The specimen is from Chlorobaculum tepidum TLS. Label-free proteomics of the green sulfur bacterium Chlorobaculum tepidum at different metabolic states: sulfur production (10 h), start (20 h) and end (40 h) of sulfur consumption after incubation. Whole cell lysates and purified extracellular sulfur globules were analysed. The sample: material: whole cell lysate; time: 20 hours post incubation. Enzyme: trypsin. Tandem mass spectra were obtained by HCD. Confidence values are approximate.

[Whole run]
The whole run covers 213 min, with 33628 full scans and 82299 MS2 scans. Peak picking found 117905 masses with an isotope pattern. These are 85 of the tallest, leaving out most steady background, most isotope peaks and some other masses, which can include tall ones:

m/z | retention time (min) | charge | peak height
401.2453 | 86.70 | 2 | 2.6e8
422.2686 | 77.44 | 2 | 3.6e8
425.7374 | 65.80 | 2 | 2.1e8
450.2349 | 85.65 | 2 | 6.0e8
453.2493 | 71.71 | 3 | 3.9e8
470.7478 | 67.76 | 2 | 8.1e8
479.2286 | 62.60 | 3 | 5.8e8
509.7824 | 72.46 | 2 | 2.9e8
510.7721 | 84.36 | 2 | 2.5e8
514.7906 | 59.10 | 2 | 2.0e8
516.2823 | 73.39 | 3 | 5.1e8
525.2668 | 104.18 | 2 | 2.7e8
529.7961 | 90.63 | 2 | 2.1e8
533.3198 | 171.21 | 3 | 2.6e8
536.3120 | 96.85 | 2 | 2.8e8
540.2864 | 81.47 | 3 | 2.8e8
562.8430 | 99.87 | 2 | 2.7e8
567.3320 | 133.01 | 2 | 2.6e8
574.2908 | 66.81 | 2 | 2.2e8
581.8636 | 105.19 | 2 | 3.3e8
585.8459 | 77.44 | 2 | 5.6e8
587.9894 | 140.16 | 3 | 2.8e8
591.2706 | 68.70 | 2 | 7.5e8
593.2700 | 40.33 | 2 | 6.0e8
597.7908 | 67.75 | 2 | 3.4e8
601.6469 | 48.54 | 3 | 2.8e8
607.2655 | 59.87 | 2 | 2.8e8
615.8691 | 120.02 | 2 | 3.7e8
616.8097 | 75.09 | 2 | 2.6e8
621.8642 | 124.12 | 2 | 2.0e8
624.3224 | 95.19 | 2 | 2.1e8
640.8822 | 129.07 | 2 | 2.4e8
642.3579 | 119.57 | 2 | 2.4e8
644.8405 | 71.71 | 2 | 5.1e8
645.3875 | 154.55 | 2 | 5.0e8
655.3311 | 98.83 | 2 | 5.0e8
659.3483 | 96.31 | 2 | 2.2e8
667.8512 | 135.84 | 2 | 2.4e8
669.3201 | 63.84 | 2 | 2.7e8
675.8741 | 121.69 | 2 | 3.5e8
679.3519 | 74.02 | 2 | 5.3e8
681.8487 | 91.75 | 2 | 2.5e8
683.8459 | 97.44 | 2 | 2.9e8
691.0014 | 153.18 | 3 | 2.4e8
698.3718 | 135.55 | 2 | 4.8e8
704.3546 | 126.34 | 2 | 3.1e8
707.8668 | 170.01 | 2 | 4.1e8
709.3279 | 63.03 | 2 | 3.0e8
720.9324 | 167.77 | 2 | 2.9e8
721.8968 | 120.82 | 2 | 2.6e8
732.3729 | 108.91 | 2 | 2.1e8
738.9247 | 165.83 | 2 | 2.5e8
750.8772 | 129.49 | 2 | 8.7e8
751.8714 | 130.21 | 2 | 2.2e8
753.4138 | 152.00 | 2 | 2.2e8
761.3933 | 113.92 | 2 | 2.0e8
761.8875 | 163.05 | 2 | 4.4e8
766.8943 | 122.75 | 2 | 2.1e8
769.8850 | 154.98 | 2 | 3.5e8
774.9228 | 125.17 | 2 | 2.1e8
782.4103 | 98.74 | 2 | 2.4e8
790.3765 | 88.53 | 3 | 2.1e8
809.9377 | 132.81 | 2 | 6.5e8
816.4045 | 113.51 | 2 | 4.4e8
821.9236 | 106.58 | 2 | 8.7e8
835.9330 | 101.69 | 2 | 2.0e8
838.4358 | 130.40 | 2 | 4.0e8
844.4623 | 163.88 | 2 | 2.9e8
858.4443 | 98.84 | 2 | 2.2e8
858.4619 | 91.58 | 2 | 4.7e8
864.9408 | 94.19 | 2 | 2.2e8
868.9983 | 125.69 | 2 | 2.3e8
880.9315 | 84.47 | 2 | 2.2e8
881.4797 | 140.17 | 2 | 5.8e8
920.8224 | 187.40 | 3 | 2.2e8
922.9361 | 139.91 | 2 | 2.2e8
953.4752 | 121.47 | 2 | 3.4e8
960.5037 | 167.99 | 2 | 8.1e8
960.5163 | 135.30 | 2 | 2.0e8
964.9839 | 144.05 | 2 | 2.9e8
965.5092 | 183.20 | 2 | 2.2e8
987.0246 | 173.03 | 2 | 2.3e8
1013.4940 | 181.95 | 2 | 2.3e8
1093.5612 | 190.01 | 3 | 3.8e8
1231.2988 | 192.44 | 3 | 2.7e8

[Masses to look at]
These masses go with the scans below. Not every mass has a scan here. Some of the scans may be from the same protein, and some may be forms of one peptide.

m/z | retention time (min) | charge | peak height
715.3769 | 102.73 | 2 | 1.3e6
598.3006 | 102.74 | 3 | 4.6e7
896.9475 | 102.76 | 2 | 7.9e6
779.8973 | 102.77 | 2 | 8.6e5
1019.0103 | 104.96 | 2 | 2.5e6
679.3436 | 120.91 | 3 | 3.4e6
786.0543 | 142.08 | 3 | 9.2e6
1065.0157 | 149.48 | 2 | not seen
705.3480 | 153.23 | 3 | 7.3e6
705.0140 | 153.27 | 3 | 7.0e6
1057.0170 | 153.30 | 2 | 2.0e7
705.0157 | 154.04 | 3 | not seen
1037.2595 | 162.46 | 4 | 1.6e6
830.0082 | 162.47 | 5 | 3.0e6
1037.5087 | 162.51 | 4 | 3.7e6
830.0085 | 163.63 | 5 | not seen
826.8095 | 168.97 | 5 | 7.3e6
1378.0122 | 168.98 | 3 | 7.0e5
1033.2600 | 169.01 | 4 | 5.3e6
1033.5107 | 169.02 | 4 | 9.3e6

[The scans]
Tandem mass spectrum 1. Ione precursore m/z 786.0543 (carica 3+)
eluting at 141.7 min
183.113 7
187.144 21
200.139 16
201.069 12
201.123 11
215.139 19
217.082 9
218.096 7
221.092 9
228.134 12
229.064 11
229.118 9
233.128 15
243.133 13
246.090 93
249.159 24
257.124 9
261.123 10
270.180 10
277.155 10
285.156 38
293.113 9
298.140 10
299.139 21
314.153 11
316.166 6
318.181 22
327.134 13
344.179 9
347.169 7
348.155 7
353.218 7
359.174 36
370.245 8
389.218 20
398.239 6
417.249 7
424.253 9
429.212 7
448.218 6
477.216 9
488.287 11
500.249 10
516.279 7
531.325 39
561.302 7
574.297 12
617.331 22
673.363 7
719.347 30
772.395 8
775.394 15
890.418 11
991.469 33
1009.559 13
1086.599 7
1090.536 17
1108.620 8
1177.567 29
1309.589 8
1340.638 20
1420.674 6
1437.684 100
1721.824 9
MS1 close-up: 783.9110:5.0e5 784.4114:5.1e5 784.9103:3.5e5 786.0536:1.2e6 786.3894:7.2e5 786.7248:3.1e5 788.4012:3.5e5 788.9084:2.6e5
Peak identities:
m/z 531.325: y4
m/z 775.394: y6 +ED
m/z 890.418: y7 +D
m/z 991.469: y8 +T
m/z 1090.536: y9 +V
m/z 1177.567: y10 +S
m/z 1340.638: y11 +Y
m/z 1437.684: y12 +P
m/z 719.347: y12++
m/z 1721.824: y15 +GNL
m/z 246.090: b2 +MN
m/z 359.174: b3 +I
m/z 229.064: b2-NH3
m/z 218.096: a2
m/z 183.113: VT-H2O internal
m/z 200.139: NI-CO internal
m/z 201.123: VT internal
m/z 217.082: TD internal
m/z 228.134: NI internal
m/z 229.118: DL internal
m/z 233.128: PY-CO internal
m/z 249.159: IY-CO internal
m/z 261.123: PY internal
m/z 277.155: IY internal
m/z 285.156: IGN internal
m/z 348.155: PYS internal
m/z 398.239: IGNL internal
m/z 448.218: YIGN internal
m/z 500.249: DLRD internal
Top hit: MNIYIGNLPYSVTDEDLRDK
Reliability: confident, 99%
Protein: RNA-binding protein (CT0132, Q8KG36)

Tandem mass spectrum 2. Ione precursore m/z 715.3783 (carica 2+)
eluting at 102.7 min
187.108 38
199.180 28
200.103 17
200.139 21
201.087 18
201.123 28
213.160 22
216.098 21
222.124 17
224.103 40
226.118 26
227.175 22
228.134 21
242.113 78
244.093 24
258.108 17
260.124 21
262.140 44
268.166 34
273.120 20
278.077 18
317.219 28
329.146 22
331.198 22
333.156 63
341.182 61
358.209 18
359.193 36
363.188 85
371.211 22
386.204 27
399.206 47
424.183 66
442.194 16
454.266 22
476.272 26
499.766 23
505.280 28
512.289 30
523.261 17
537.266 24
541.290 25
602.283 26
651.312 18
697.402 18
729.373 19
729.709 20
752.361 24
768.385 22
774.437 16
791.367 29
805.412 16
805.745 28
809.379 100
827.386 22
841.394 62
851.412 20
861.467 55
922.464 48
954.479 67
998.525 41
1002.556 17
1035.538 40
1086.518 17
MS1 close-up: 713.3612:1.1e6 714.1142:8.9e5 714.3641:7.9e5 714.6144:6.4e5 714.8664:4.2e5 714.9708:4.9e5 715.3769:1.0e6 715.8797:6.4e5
Peak identities:
m/z 262.140: y2 +DK
m/z 363.188: y3 +T
m/z 476.272: y4 +I
m/z 774.437: y7 +ANI
m/z 861.467: y8 +S
m/z 998.525: y9 +H
m/z 499.766: y9++
m/z 333.156: b3 +FGQ
m/z 841.394: b8
m/z 954.479: b9 +I
m/z 273.120: SAN internal
m/z 386.204: SANI internal
Top hit: FGQVHSANIITDK
Reliability: confident, 99%
Protein: RNA-binding protein (CT0132, Q8KG36)

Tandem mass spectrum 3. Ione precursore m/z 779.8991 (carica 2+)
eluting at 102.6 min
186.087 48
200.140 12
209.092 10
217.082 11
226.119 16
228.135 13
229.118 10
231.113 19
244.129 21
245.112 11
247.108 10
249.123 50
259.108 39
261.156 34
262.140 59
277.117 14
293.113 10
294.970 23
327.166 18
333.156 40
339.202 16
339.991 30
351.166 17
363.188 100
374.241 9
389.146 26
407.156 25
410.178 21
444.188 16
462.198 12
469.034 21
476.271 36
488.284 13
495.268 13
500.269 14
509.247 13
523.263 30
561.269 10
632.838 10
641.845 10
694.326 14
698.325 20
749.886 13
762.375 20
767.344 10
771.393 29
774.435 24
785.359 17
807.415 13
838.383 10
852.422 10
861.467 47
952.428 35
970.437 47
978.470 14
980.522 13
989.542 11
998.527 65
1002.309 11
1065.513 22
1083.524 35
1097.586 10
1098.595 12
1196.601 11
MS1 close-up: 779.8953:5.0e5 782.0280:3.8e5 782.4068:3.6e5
Compared with scan 2, the neutral mass is about 129.04 Da heavier. Shared peaks include scan 2's y2, y3, y4, y7, y8 and y9. Moved by the same mass: scan 2's b3 to 462.198 (b4 here), b8 to 970.437 (b9 here), b9 to 1083.524 (b10 here).
Peak identities:
m/z 262.140: y2 +DK
m/z 363.188: y3 +T
m/z 476.271: y4 +I
m/z 774.435: y7 +ANI
m/z 861.467: y8 +S
m/z 998.527: y9 +H
m/z 1097.586: y10 +V
m/z 641.845: y12++ +GQ
m/z 277.117: b2 +EF
m/z 462.198: b4 +GQ
m/z 561.269: b5 +V
m/z 698.325: b6 +H
m/z 785.359: b7 +S
m/z 970.437: b9 +AN
m/z 1083.524: b10 +I
m/z 1196.601: b11 +I
m/z 244.129: y2-H2O
m/z 245.112: y2-NH3
m/z 980.522: y9-H2O
m/z 632.838: y12-H2O++
m/z 259.108: b2-H2O
m/z 444.188: b4-H2O
m/z 767.344: b7-H2O
m/z 838.383: b8-H2O
m/z 952.428: b9-H2O
m/z 1065.513: b10-H2O
m/z 249.123: a2
m/z 186.087: GQ internal
m/z 200.140: QV-CO internal
m/z 217.082: TD internal
m/z 228.135: QV internal
m/z 333.156: FGQ internal
m/z 410.178: HSAN internal
m/z 1098.595: y10 isotope
Top hit: EFGQVHSANIITDK
Reliability: confident, 99%
Protein: RNA-binding protein (CT0132, Q8KG36)

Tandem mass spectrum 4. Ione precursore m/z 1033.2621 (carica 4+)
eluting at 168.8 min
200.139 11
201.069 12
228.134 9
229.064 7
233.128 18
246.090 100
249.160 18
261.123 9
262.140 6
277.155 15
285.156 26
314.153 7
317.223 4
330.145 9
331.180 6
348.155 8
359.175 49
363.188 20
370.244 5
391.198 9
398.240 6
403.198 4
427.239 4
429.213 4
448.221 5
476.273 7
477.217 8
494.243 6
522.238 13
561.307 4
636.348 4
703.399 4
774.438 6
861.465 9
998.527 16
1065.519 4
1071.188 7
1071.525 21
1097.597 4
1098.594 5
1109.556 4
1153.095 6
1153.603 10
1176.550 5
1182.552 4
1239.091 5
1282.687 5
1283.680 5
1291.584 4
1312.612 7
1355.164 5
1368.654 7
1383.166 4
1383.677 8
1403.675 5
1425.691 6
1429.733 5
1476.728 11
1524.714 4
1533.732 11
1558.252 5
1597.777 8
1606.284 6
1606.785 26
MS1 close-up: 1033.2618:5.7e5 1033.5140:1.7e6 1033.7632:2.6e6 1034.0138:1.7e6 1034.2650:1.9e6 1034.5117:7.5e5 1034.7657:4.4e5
Compared with scan 1, this peptide measures about 1773.88 Da heavier. The peaks in common include that scan's b2 and b3. Moved by the same mass, divided by the ion's charge: scan 1's y12++ to 1606.284 (y28++ here).
Peak identities:
m/z 262.140: y2 +DK
m/z 363.188: y3 +T
m/z 476.273: y4 +I
m/z 703.399: y6 +NI
m/z 774.438: y7 +A
m/z 861.465: y8 +S
m/z 998.527: y9 +H
m/z 1097.597: y10 +V
m/z 1282.687: y12 +GQ
m/z 1429.733: y13 +F
m/z 1153.095: y20++
m/z 1383.166: y24++
m/z 1606.284: y28++
m/z 1071.188: y28+++
m/z 246.090: b2 +MN
m/z 359.175: b3 +I
m/z 522.238: b4 +Y
m/z 1597.777: y28-NH3++
m/z 229.064: b2-NH3
m/z 1558.252: b27-NH3++
m/z 331.180: a3
m/z 494.243: a4
m/z 200.139: NI-CO internal
m/z 228.134: NI internal
m/z 233.128: PY-CO internal
m/z 249.160: IY-CO internal
m/z 261.123: PY internal
m/z 277.155: IY internal
m/z 285.156: IGN internal
m/z 330.145: PYS-H2O internal
m/z 348.155: PYS internal
m/z 391.198: NIY internal
m/z 398.240: IGNL internal
m/z 448.221: YIGN internal
m/z 1071.525: y28+++ isotope
m/z 1098.594: y10 isotope
m/z 1153.603: y20++ isotope
m/z 1283.680: y12 isotope
m/z 1383.677: y24++ isotope
Top hit: MNIYIGNLPYSVTDEDLRDKFSEFGQVHSANIITDK
Reliability: fairly confident, 90%
Protein: RNA-binding protein (CT0132, Q8KG36)

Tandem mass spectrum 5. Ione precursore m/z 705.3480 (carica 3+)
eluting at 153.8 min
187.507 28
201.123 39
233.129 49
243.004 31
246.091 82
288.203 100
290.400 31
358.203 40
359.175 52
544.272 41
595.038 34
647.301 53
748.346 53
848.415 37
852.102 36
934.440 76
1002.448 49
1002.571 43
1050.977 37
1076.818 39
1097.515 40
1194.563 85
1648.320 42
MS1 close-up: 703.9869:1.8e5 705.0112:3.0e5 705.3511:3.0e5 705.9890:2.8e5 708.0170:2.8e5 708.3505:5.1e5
Peak identities:
m/z 288.203: y2 +LR
m/z 647.301: y5 +DED
m/z 748.346: y6 +T
m/z 934.440: y8 +SV
m/z 1097.515: y9 +Y
m/z 1194.563: y10 +P
m/z 246.091: b2 +MN
m/z 359.175: b3 +I
m/z 201.123: VT internal
Top hit: MNIYIGNLPYSVTDEDLR selected as M+1
Reliability: fairly confident, 90%
Protein: RNA-binding protein (CT0132, Q8KG36)

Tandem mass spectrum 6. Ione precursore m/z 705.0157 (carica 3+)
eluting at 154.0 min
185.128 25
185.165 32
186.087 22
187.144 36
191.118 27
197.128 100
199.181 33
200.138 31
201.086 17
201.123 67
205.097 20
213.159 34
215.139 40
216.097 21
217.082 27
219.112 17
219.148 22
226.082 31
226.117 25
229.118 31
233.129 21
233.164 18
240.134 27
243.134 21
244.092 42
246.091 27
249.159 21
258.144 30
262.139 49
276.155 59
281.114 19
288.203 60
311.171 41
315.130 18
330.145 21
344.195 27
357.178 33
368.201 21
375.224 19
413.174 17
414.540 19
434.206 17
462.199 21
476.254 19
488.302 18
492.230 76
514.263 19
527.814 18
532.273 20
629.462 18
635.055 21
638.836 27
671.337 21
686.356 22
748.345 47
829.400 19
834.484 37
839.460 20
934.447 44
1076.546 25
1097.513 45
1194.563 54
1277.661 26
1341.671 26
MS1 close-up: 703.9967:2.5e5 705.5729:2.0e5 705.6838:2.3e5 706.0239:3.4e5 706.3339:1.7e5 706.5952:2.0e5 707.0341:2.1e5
Compared with scan 1, this peptide measures about 243.12 Da lighter. Shared peaks include scan 1's b2. Shifted by that mass: that scan's y4 to 288.203 (y2 here), y6 to 532.273 (y4 here), y8 to 748.345 (y6 here), y10 to 934.447 (y8 here), y11 to 1097.513 (y9 here).
Peak identities:
m/z 288.203: y2 +LR
m/z 532.273: y4 +ED
m/z 748.345: y6 +TD
m/z 934.447: y8 +SV
m/z 1097.513: y9 +Y
m/z 1194.563: y10 +P
m/z 246.091: b2 +MN
m/z 514.263: y4-H2O
m/z 829.400: y7-H2O
Top hit: MNIYIGNLPYSVTDEDLR
Reliability: fairly confident, 90%
Protein: RNA-binding protein (CT0132, Q8KG36)

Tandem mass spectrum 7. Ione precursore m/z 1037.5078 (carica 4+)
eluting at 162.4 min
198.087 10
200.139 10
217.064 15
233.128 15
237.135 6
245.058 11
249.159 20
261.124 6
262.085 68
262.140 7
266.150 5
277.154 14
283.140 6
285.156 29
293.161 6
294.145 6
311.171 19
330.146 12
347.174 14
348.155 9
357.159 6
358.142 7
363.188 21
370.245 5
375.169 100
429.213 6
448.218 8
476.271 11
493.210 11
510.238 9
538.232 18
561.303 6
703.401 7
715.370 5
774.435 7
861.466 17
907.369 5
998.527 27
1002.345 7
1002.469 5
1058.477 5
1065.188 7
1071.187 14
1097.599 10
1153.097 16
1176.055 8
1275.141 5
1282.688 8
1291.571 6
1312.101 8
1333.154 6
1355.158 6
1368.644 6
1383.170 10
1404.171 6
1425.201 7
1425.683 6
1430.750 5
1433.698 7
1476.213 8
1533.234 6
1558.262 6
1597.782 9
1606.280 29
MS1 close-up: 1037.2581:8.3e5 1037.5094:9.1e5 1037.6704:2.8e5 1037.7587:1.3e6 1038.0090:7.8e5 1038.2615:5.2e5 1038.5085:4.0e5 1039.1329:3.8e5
Peak identities:
m/z 262.140: y2 +DK
m/z 363.188: y3 +T
m/z 476.271: y4 +I
m/z 703.401: y6 +NI
m/z 774.435: y7 +A
m/z 861.466: y8 +S
m/z 998.527: y9 +H
m/z 1097.599: y10 +V
m/z 715.370: y13++ +FGQ
m/z 1153.097: y20++
m/z 1275.141: y22++ +ED
m/z 1383.170: y24++ +TD
m/z 1476.213: y26++ +SV
m/z 1606.280: y28++ +PY
m/z 1071.187: y28+++
m/z 262.085: b2 +M[Oxidation]N
m/z 375.169: b3 +I
m/z 538.232: b4 +Y
m/z 198.087: b2-CH4SO
m/z 245.058: b2-NH3
m/z 311.171: b3-CH4SO
m/z 357.159: b3-H2O
m/z 358.142: b3-NH3
m/z 347.174: a3
m/z 510.238: a4
m/z 233.128: PY-CO internal
m/z 237.135: VH internal
m/z 249.159: IY-CO internal
m/z 261.124: PY internal
m/z 277.154: IY internal
m/z 285.156: IGN internal
m/z 330.146: PYS-H2O internal
m/z 348.155: PYS internal
m/z 448.218: YIGN internal
Top hit: M[Oxidation]NIYIGNLPYSVTDEDLRDKFSEFGQVHSANIITDK selected as M+1
Reliability: fairly confident, 90%
Competing matches: M[Oxidation]NIYIGN[Deamidated]LPYSVTDEDLRDKFSEFGQVHSANIITDK - doubtful, 5%
Either deamidation, or the instrument picked a heavier isotope.
Protein: RNA-binding protein (CT0132, Q8KG36)

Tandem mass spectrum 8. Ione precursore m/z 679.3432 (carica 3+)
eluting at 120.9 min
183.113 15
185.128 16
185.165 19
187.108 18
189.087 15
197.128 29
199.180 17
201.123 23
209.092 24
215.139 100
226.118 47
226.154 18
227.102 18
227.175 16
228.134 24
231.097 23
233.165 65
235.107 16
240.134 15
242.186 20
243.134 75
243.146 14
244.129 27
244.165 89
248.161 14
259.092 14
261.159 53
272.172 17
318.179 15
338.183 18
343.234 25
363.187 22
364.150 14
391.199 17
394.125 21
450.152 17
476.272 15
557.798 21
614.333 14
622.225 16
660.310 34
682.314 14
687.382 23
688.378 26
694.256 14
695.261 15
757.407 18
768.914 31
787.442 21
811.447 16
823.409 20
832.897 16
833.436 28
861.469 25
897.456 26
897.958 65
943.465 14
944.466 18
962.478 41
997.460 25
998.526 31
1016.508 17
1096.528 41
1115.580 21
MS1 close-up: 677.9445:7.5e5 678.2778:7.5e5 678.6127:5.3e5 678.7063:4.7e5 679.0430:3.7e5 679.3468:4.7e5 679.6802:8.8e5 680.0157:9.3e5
Compared with scan 3, the neutral mass is about 477.22 Da heavier. Shared peaks include that scan's y3, y4, y8 and y9.
Peak identities:
m/z 363.187: y3 +TDK
m/z 476.272: y4 +I
m/z 861.469: y8
m/z 998.526: y9 +H
m/z 823.409: y15++
m/z 244.129: b2 +DK
m/z 391.199: b3 +F
m/z 757.407: y7-NH3
m/z 226.118: b2-H2O
m/z 227.102: b2-NH3
Top hit: DKFSEFGQVHSANIITDK
Reliability: fairly confident, 90%
Protein: RNA-binding protein (CT0132, Q8KG36)

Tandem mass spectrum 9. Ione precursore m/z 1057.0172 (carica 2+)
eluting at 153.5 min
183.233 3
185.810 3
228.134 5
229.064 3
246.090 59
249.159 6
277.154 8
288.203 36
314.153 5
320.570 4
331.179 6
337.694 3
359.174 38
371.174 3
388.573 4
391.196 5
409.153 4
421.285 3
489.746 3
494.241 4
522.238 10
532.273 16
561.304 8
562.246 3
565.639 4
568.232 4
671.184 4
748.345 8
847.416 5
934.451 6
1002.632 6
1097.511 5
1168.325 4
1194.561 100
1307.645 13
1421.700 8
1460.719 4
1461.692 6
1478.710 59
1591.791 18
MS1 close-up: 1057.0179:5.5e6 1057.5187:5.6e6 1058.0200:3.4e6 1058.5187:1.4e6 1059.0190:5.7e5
The same neutral mass as scan 6, at another charge. Shared peaks include that scan's b2, y2, y4, y6, y8, y9 and y10.
Peak identities:
m/z 288.203: y2 +LR
m/z 532.273: y4 +ED
m/z 748.345: y6 +TD
m/z 847.416: y7 +V
m/z 934.451: y8 +S
m/z 1097.511: y9 +Y
m/z 1194.561: y10 +P
m/z 1307.645: y11 +L
m/z 1421.700: y12 +N
m/z 1478.710: y13 +G
m/z 1591.791: y14 +I
m/z 246.090: b2 +MN
m/z 359.174: b3 +I
m/z 522.238: b4 +Y
m/z 1461.692: y13-NH3
m/z 229.064: b2-NH3
m/z 331.179: a3
m/z 494.241: a4
m/z 228.134: NI internal
m/z 249.159: IY-CO internal
m/z 277.154: IY internal
m/z 391.196: NIY internal
Top hit: MNIYIGNLPYSVTDEDLR
Reliability: confident, 99%
Protein: RNA-binding protein (CT0132, Q8KG36)

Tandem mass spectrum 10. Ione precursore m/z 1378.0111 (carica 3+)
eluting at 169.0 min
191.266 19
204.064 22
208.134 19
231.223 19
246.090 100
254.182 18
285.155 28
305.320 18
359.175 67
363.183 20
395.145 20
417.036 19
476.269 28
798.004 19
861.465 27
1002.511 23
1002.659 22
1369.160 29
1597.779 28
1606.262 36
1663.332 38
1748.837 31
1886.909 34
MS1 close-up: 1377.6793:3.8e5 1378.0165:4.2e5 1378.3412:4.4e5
Peak identities:
m/z 363.183: y3 +TDK
m/z 476.269: y4 +I
m/z 861.465: y8
m/z 1606.262: y28++
m/z 1748.837: y31++ +GN[Deamidated]L
m/z 1886.909: y33++ +YI
m/z 246.090: b2 +MN
m/z 359.175: b3 +I
m/z 1597.779: y28-NH3++
m/z 285.155: GQV internal
Top hit: MNIYIGN[Deamidated]LPYSVTDEDLRDKFSEFGQVHSANIITDK selected as M+1
Reliability: tentative, 50%
Competing matches: MNIYIGNLPYSVTDEDLRDKFSEFGQVHSANIITDK selected as M+2 - doubtful, 10%; something else - tentative, 40%
Either deamidation, or the instrument picked a heavier isotope.
Protein: RNA-binding protein (CT0132, Q8KG36), if the peptide is right

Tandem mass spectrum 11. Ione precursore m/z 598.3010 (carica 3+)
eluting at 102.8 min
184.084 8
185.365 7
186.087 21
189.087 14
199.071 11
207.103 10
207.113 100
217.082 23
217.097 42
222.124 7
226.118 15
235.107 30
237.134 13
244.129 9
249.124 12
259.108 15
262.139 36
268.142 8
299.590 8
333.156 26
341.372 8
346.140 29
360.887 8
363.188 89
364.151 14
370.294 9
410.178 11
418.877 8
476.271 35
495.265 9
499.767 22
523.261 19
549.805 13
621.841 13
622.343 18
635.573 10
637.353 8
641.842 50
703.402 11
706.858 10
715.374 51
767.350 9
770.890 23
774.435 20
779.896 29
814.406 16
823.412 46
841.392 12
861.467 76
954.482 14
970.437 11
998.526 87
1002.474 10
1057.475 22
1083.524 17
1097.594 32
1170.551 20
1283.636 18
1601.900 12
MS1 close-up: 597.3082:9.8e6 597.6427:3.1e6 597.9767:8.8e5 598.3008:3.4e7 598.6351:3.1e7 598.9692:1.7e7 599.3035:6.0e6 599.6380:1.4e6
Against scan 3, this peptide measures about 234.10 Da heavier. The two peak together, so the shorter may have broken off the longer in the ion source. Shared peaks include that scan's y2, y3, y4, y7, y8, y9, y10 and y12++.
Peak identities:
m/z 262.139: y2 +DK
m/z 363.188: y3 +T
m/z 476.271: y4 +I
m/z 703.402: y6 +NI
m/z 774.435: y7 +A
m/z 861.467: y8 +S
m/z 998.526: y9 +H
m/z 499.767: y9++
m/z 1097.594: y10 +V
m/z 641.842: y12++ +GQ
m/z 715.374: y13++ +F
m/z 779.896: y14++ +E
m/z 823.412: y15++ +S
m/z 235.107: b2 +FS
m/z 364.151: b3 +E
m/z 244.129: y2-H2O
m/z 770.890: y14-H2O++
m/z 814.406: y15-H2O++
m/z 217.097: b2-H2O
m/z 346.140: b3-H2O
m/z 207.113: a2
m/z 186.087: GQ internal
m/z 189.087: SE-CO internal
m/z 199.071: SE-H2O internal
m/z 217.082: SE internal
m/z 237.134: VH internal
m/z 333.156: FGQ internal
m/z 410.178: HSAN internal
Top hit: FSEFGQVHSANIITDK
Reliability: confident, 99%
Protein: RNA-binding protein (CT0132, Q8KG36)

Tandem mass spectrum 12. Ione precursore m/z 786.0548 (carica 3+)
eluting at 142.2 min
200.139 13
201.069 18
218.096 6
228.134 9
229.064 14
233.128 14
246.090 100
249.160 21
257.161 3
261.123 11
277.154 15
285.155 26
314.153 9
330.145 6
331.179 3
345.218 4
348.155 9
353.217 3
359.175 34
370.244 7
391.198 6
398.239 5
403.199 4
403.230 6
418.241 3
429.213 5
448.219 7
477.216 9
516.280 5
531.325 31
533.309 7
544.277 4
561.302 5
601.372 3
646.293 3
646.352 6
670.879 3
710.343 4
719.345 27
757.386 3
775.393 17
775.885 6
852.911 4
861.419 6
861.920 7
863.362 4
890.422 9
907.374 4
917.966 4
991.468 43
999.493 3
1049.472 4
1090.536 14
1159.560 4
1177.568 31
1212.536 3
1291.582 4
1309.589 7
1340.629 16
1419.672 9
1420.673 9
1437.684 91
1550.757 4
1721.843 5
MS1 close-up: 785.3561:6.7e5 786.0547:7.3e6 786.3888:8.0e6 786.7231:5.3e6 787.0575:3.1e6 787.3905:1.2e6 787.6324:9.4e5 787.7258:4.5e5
The same precursor as scan 1. The peaks in common include scan 1's y7, y8, y9, y10, y11, y12, y12++ and y15.
Peak identities:
m/z 418.241: y3 +RDK
m/z 531.325: y4 +L
m/z 646.352: y5 +D
m/z 775.393: y6 +E
m/z 890.422: y7 +D
m/z 991.468: y8 +T
m/z 1090.536: y9 +V
m/z 1177.568: y10 +S
m/z 1340.629: y11 +Y
m/z 1437.684: y12 +P
m/z 719.345: y12++
m/z 1550.757: y13 +L
m/z 775.885: y13++
m/z 1721.843: y15 +GN
m/z 861.419: y15++
m/z 917.966: y16++ +I
m/z 999.493: y17++ +Y
m/z 246.090: b2 +MN
m/z 359.175: b3 +I
m/z 257.161: y4-H2O++
m/z 757.386: y6-H2O
m/z 1159.560: y10-H2O
m/z 1419.672: y12-H2O
m/z 710.343: y12-H2O++
m/z 852.911: y15-NH3++
m/z 229.064: b2-NH3
m/z 218.096: a2
m/z 331.179: a3
m/z 200.139: NI-CO internal
m/z 228.134: NI internal
m/z 233.128: PY-CO internal
m/z 249.160: IY-CO internal
m/z 261.123: PY internal
m/z 277.154: IY internal
m/z 285.155: IGN internal
m/z 330.145: PYS-H2O internal
m/z 348.155: PYS internal
m/z 391.198: NIY internal
m/z 398.239: IGNL internal
m/z 448.219: YIGN internal
m/z 861.920: y15++ isotope
m/z 1420.673: y12-H2O isotope
Top hit: MNIYIGNLPYSVTDEDLRDK
Reliability: confident, 99%
Protein: RNA-binding protein (CT0132, Q8KG36)

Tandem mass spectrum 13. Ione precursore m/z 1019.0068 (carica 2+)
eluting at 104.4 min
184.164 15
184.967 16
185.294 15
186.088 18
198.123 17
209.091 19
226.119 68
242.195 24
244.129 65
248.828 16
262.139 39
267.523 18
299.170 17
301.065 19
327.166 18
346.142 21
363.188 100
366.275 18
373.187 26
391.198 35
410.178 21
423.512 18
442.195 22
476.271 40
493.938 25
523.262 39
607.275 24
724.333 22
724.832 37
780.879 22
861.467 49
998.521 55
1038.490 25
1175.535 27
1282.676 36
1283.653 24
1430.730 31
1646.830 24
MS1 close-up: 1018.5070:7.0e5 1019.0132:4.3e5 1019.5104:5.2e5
Peak identities:
m/z 262.139: y2 +DK
m/z 363.188: y3 +T
m/z 476.271: y4 +I
m/z 861.467: y8
m/z 998.521: y9 +H
m/z 1282.676: y12 +GQV
m/z 244.129: b2 +DK
m/z 391.198: b3 +F
m/z 607.275: b5 +SE
m/z 1038.490: b9
m/z 724.333: b13++
m/z 780.879: b14++ +I
m/z 226.119: b2-H2O
m/z 373.187: b3-H2O
m/z 186.088: GQ internal
m/z 299.170: ANI internal
m/z 410.178: HSAN internal
m/z 724.832: b13++ isotope
Top hit: DKFSEFGQVHSANIITDK selected as M+1
Reliability: confident, 99%
Protein: RNA-binding protein (CT0132, Q8KG36)

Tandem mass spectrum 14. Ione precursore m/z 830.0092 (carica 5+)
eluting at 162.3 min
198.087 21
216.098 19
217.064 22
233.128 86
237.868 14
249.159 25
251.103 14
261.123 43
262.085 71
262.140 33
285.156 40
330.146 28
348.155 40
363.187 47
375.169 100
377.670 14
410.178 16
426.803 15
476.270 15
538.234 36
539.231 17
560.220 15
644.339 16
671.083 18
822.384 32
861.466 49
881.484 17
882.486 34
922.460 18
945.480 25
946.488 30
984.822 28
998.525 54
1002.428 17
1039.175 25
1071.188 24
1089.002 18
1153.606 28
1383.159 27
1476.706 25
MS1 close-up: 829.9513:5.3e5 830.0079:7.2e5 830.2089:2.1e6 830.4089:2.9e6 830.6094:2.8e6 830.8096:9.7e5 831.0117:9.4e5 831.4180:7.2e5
Relative to scan 4, this peptide measures about 15.99 Da heavier. Recurring here: that scan's y2, y3, y4, y8, y9 and y28+++. Shifted by that mass: scan 4's b2 to 262.085, b3 to 375.169, b4 to 538.234.
Peak identities:
m/z 262.140: y2 +DK
m/z 363.187: y3 +T
m/z 476.270: y4 +I
m/z 861.466: y8
m/z 998.525: y9 +H
m/z 1071.188: y28+++
m/z 262.085: b2 +M[Oxidation]N
m/z 375.169: b3 +I
m/z 538.234: b4 +Y
m/z 822.384: b7 +IGN
m/z 198.087: b2-CH4SO
m/z 644.339: b6-CH4SO
m/z 233.128: PY-CO internal
m/z 251.103: YS internal
m/z 261.123: PY internal
m/z 285.156: IGN internal
m/z 330.146: PYS-H2O internal
m/z 348.155: PYS internal
m/z 410.178: HSAN internal
Top hit: M[Oxidation]NIYIGNLPYSVTDEDLRDKFSEFGQVHSANIITDK
Reliability: fairly confident, 90%
Protein: RNA-binding protein (CT0132, Q8KG36)

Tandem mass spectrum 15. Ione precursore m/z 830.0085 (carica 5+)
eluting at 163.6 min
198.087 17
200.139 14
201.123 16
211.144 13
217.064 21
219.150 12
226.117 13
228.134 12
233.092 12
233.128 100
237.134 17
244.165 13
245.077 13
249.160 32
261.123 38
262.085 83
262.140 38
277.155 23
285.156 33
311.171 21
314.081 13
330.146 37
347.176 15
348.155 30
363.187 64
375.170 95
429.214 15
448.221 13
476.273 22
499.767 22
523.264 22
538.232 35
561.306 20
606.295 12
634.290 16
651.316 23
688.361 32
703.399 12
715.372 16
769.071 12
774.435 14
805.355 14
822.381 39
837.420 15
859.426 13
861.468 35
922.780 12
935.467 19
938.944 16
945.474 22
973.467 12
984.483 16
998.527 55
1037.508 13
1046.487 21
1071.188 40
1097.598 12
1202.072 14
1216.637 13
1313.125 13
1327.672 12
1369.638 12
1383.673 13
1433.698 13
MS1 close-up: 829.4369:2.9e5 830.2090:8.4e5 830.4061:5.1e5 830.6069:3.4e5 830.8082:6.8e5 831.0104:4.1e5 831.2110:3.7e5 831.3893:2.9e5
The same precursor as scan 14. Recurring here: scan 14's b4, b7, y2, y3, y4, y8, y9 and y28+++.
Peak identities:
m/z 262.140: y2 +DK
m/z 363.187: y3 +T
m/z 476.273: y4 +I
m/z 703.399: y6 +NI
m/z 774.435: y7 +A
m/z 861.468: y8 +S
m/z 998.527: y9 +H
m/z 499.767: y9++
m/z 1097.598: y10 +V
m/z 715.372: y13++ +FGQ
m/z 769.071: y20+++
m/z 984.483: y26+++
m/z 1071.188: y28+++ +PY
m/z 262.085: b2 +M[Oxidation]N
m/z 375.170: b3 +I
m/z 538.232: b4 +Y
m/z 651.316: b5 +I
m/z 822.381: b7 +GN
m/z 935.467: b8 +L
m/z 198.087: b2-CH4SO
m/z 311.171: b3-CH4SO
m/z 634.290: b5-NH3
m/z 805.355: b7-NH3
m/z 347.176: a3
m/z 200.139: NI-CO internal
m/z 201.123: VT internal
m/z 211.144: LP internal
m/z 228.134: NI internal
m/z 233.128: PY-CO internal
m/z 237.134: VH internal
m/z 245.077: DE internal
m/z 249.160: IY-CO internal
m/z 261.123: PY internal
m/z 277.155: IY internal
m/z 285.156: IGN internal
m/z 330.146: PYS-H2O internal
m/z 348.155: PYS internal
m/z 448.221: YIGN internal
Top hit: M[Oxidation]NIYIGNLPYSVTDEDLRDKFSEFGQVHSANIITDK
Reliability: fairly confident, 90%
Protein: RNA-binding protein (CT0132, Q8KG36)

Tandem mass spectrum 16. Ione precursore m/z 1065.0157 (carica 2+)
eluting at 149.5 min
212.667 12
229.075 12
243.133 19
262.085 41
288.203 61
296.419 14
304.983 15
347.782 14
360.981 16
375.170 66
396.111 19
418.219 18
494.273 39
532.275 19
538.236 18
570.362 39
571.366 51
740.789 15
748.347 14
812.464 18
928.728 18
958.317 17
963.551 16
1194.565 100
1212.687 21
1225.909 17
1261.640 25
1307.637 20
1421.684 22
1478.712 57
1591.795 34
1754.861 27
Compared with scan 6, this peptide measures about 15.99 Da heavier. Recurring here: scan 6's y2, y4, y6 and y10. Shifted by that mass: that scan's b2 to 262.085.
Peak identities:
m/z 288.203: y2 +LR
m/z 532.275: y4 +ED
m/z 748.347: y6 +TD
m/z 1194.565: y10
m/z 1307.637: y11 +L
m/z 1421.684: y12 +N
m/z 1478.712: y13 +G
m/z 1591.795: y14 +I
m/z 1754.861: y15 +Y
m/z 262.085: b2 +M[Oxidation]N
m/z 375.170: b3 +I
m/z 538.236: b4 +Y
Top hit: M[Oxidation]NIYIGNLPYSVTDEDLR
Reliability: confident, 99%
Protein: RNA-binding protein (CT0132, Q8KG36)

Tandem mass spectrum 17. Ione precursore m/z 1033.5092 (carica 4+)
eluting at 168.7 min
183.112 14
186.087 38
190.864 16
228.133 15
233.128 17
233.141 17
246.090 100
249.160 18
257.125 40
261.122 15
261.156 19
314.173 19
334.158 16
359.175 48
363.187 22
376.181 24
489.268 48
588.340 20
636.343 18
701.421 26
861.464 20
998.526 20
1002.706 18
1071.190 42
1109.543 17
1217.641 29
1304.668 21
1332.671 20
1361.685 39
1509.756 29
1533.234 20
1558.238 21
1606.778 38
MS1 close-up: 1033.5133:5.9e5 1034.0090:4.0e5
Peak identities:
m/z 363.187: y3 +TDK
m/z 861.464: y8
m/z 998.526: y9 +H
m/z 1071.190: y28+++
m/z 246.090: b2 +MN
m/z 359.175: b3 +I
m/z 1558.238: b27-NH3++
Top hit: MNIYIGNLPYSVTDEDLRDKFSEFGQVHSANIITDK selected as M+1
Reliability: tentative, 40%
Competing matches: MNIYIGNLPYSVTDEDLRDKFSEFGQ[Deamidated]VHSANIITDK - doubtful, 15%; something else - tentative, 45%
Either deamidation, or the instrument picked a heavier isotope.
Protein: RNA-binding protein (CT0132, Q8KG36), if the peptide is right

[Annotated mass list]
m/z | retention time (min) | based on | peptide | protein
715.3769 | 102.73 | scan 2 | FGQVHSANIITDK | RNA-binding protein (Q8KG36)
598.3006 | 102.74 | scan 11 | FSEFGQVHSANIITDK | RNA-binding protein (Q8KG36)
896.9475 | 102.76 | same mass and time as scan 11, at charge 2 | FSEFGQVHSANIITDK | RNA-binding protein (Q8KG36)
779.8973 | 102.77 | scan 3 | EFGQVHSANIITDK | RNA-binding protein (Q8KG36)
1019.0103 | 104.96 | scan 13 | DKFSEFGQVHSANIITDK selected as M+1 | RNA-binding protein (Q8KG36)
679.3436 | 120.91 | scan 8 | DKFSEFGQVHSANIITDK | RNA-binding protein (Q8KG36)
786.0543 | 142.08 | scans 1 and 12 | MNIYIGNLPYSVTDEDLRDK | RNA-binding protein (Q8KG36)
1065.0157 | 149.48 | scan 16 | M[Oxidation]NIYIGNLPYSVTDEDLR | RNA-binding protein (Q8KG36)
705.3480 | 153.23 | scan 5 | MNIYIGNLPYSVTDEDLR selected as M+1 | RNA-binding protein (Q8KG36)
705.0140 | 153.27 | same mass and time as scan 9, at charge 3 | MNIYIGNLPYSVTDEDLR | RNA-binding protein (Q8KG36)
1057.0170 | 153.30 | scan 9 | MNIYIGNLPYSVTDEDLR | RNA-binding protein (Q8KG36)
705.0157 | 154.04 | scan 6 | MNIYIGNLPYSVTDEDLR | RNA-binding protein (Q8KG36)
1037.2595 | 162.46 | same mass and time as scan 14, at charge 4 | M[Oxidation]NIYIGNLPYSVTDEDLRDKFSEFGQVHSANIITDK | RNA-binding protein (Q8KG36)
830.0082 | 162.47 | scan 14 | M[Oxidation]NIYIGNLPYSVTDEDLRDKFSEFGQVHSANIITDK | RNA-binding protein (Q8KG36)
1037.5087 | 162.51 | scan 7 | M[Oxidation]NIYIGNLPYSVTDEDLRDKFSEFGQVHSANIITDK selected as M+1 | RNA-binding protein (Q8KG36)
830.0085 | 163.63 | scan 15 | M[Oxidation]NIYIGNLPYSVTDEDLRDKFSEFGQVHSANIITDK | RNA-binding protein (Q8KG36)
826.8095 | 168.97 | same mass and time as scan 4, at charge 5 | MNIYIGNLPYSVTDEDLRDKFSEFGQVHSANIITDK | RNA-binding protein (Q8KG36)
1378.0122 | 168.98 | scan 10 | MNIYIGN[Deamidated]LPYSVTDEDLRDKFSEFGQVHSANIITDK selected as M+1 (uncertain) | RNA-binding protein (Q8KG36), if the peptide is right
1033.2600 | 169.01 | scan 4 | MNIYIGNLPYSVTDEDLRDKFSEFGQVHSANIITDK | RNA-binding protein (Q8KG36)
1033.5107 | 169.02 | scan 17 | MNIYIGNLPYSVTDEDLRDKFSEFGQVHSANIITDK selected as M+1 (only a guess) | RNA-binding protein (Q8KG36), if the peptide is right

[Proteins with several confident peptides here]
- Scans 1, 2, 3, 4, 5, 6, 7, 8, 9, 11, 12, 13, 14, 15 and 16: 7 peptides of RNA-binding protein (CT0132, Q8KG36). These scans cover residues 1-36 of its 90 residues. Scans 10 and 17 may belong here too.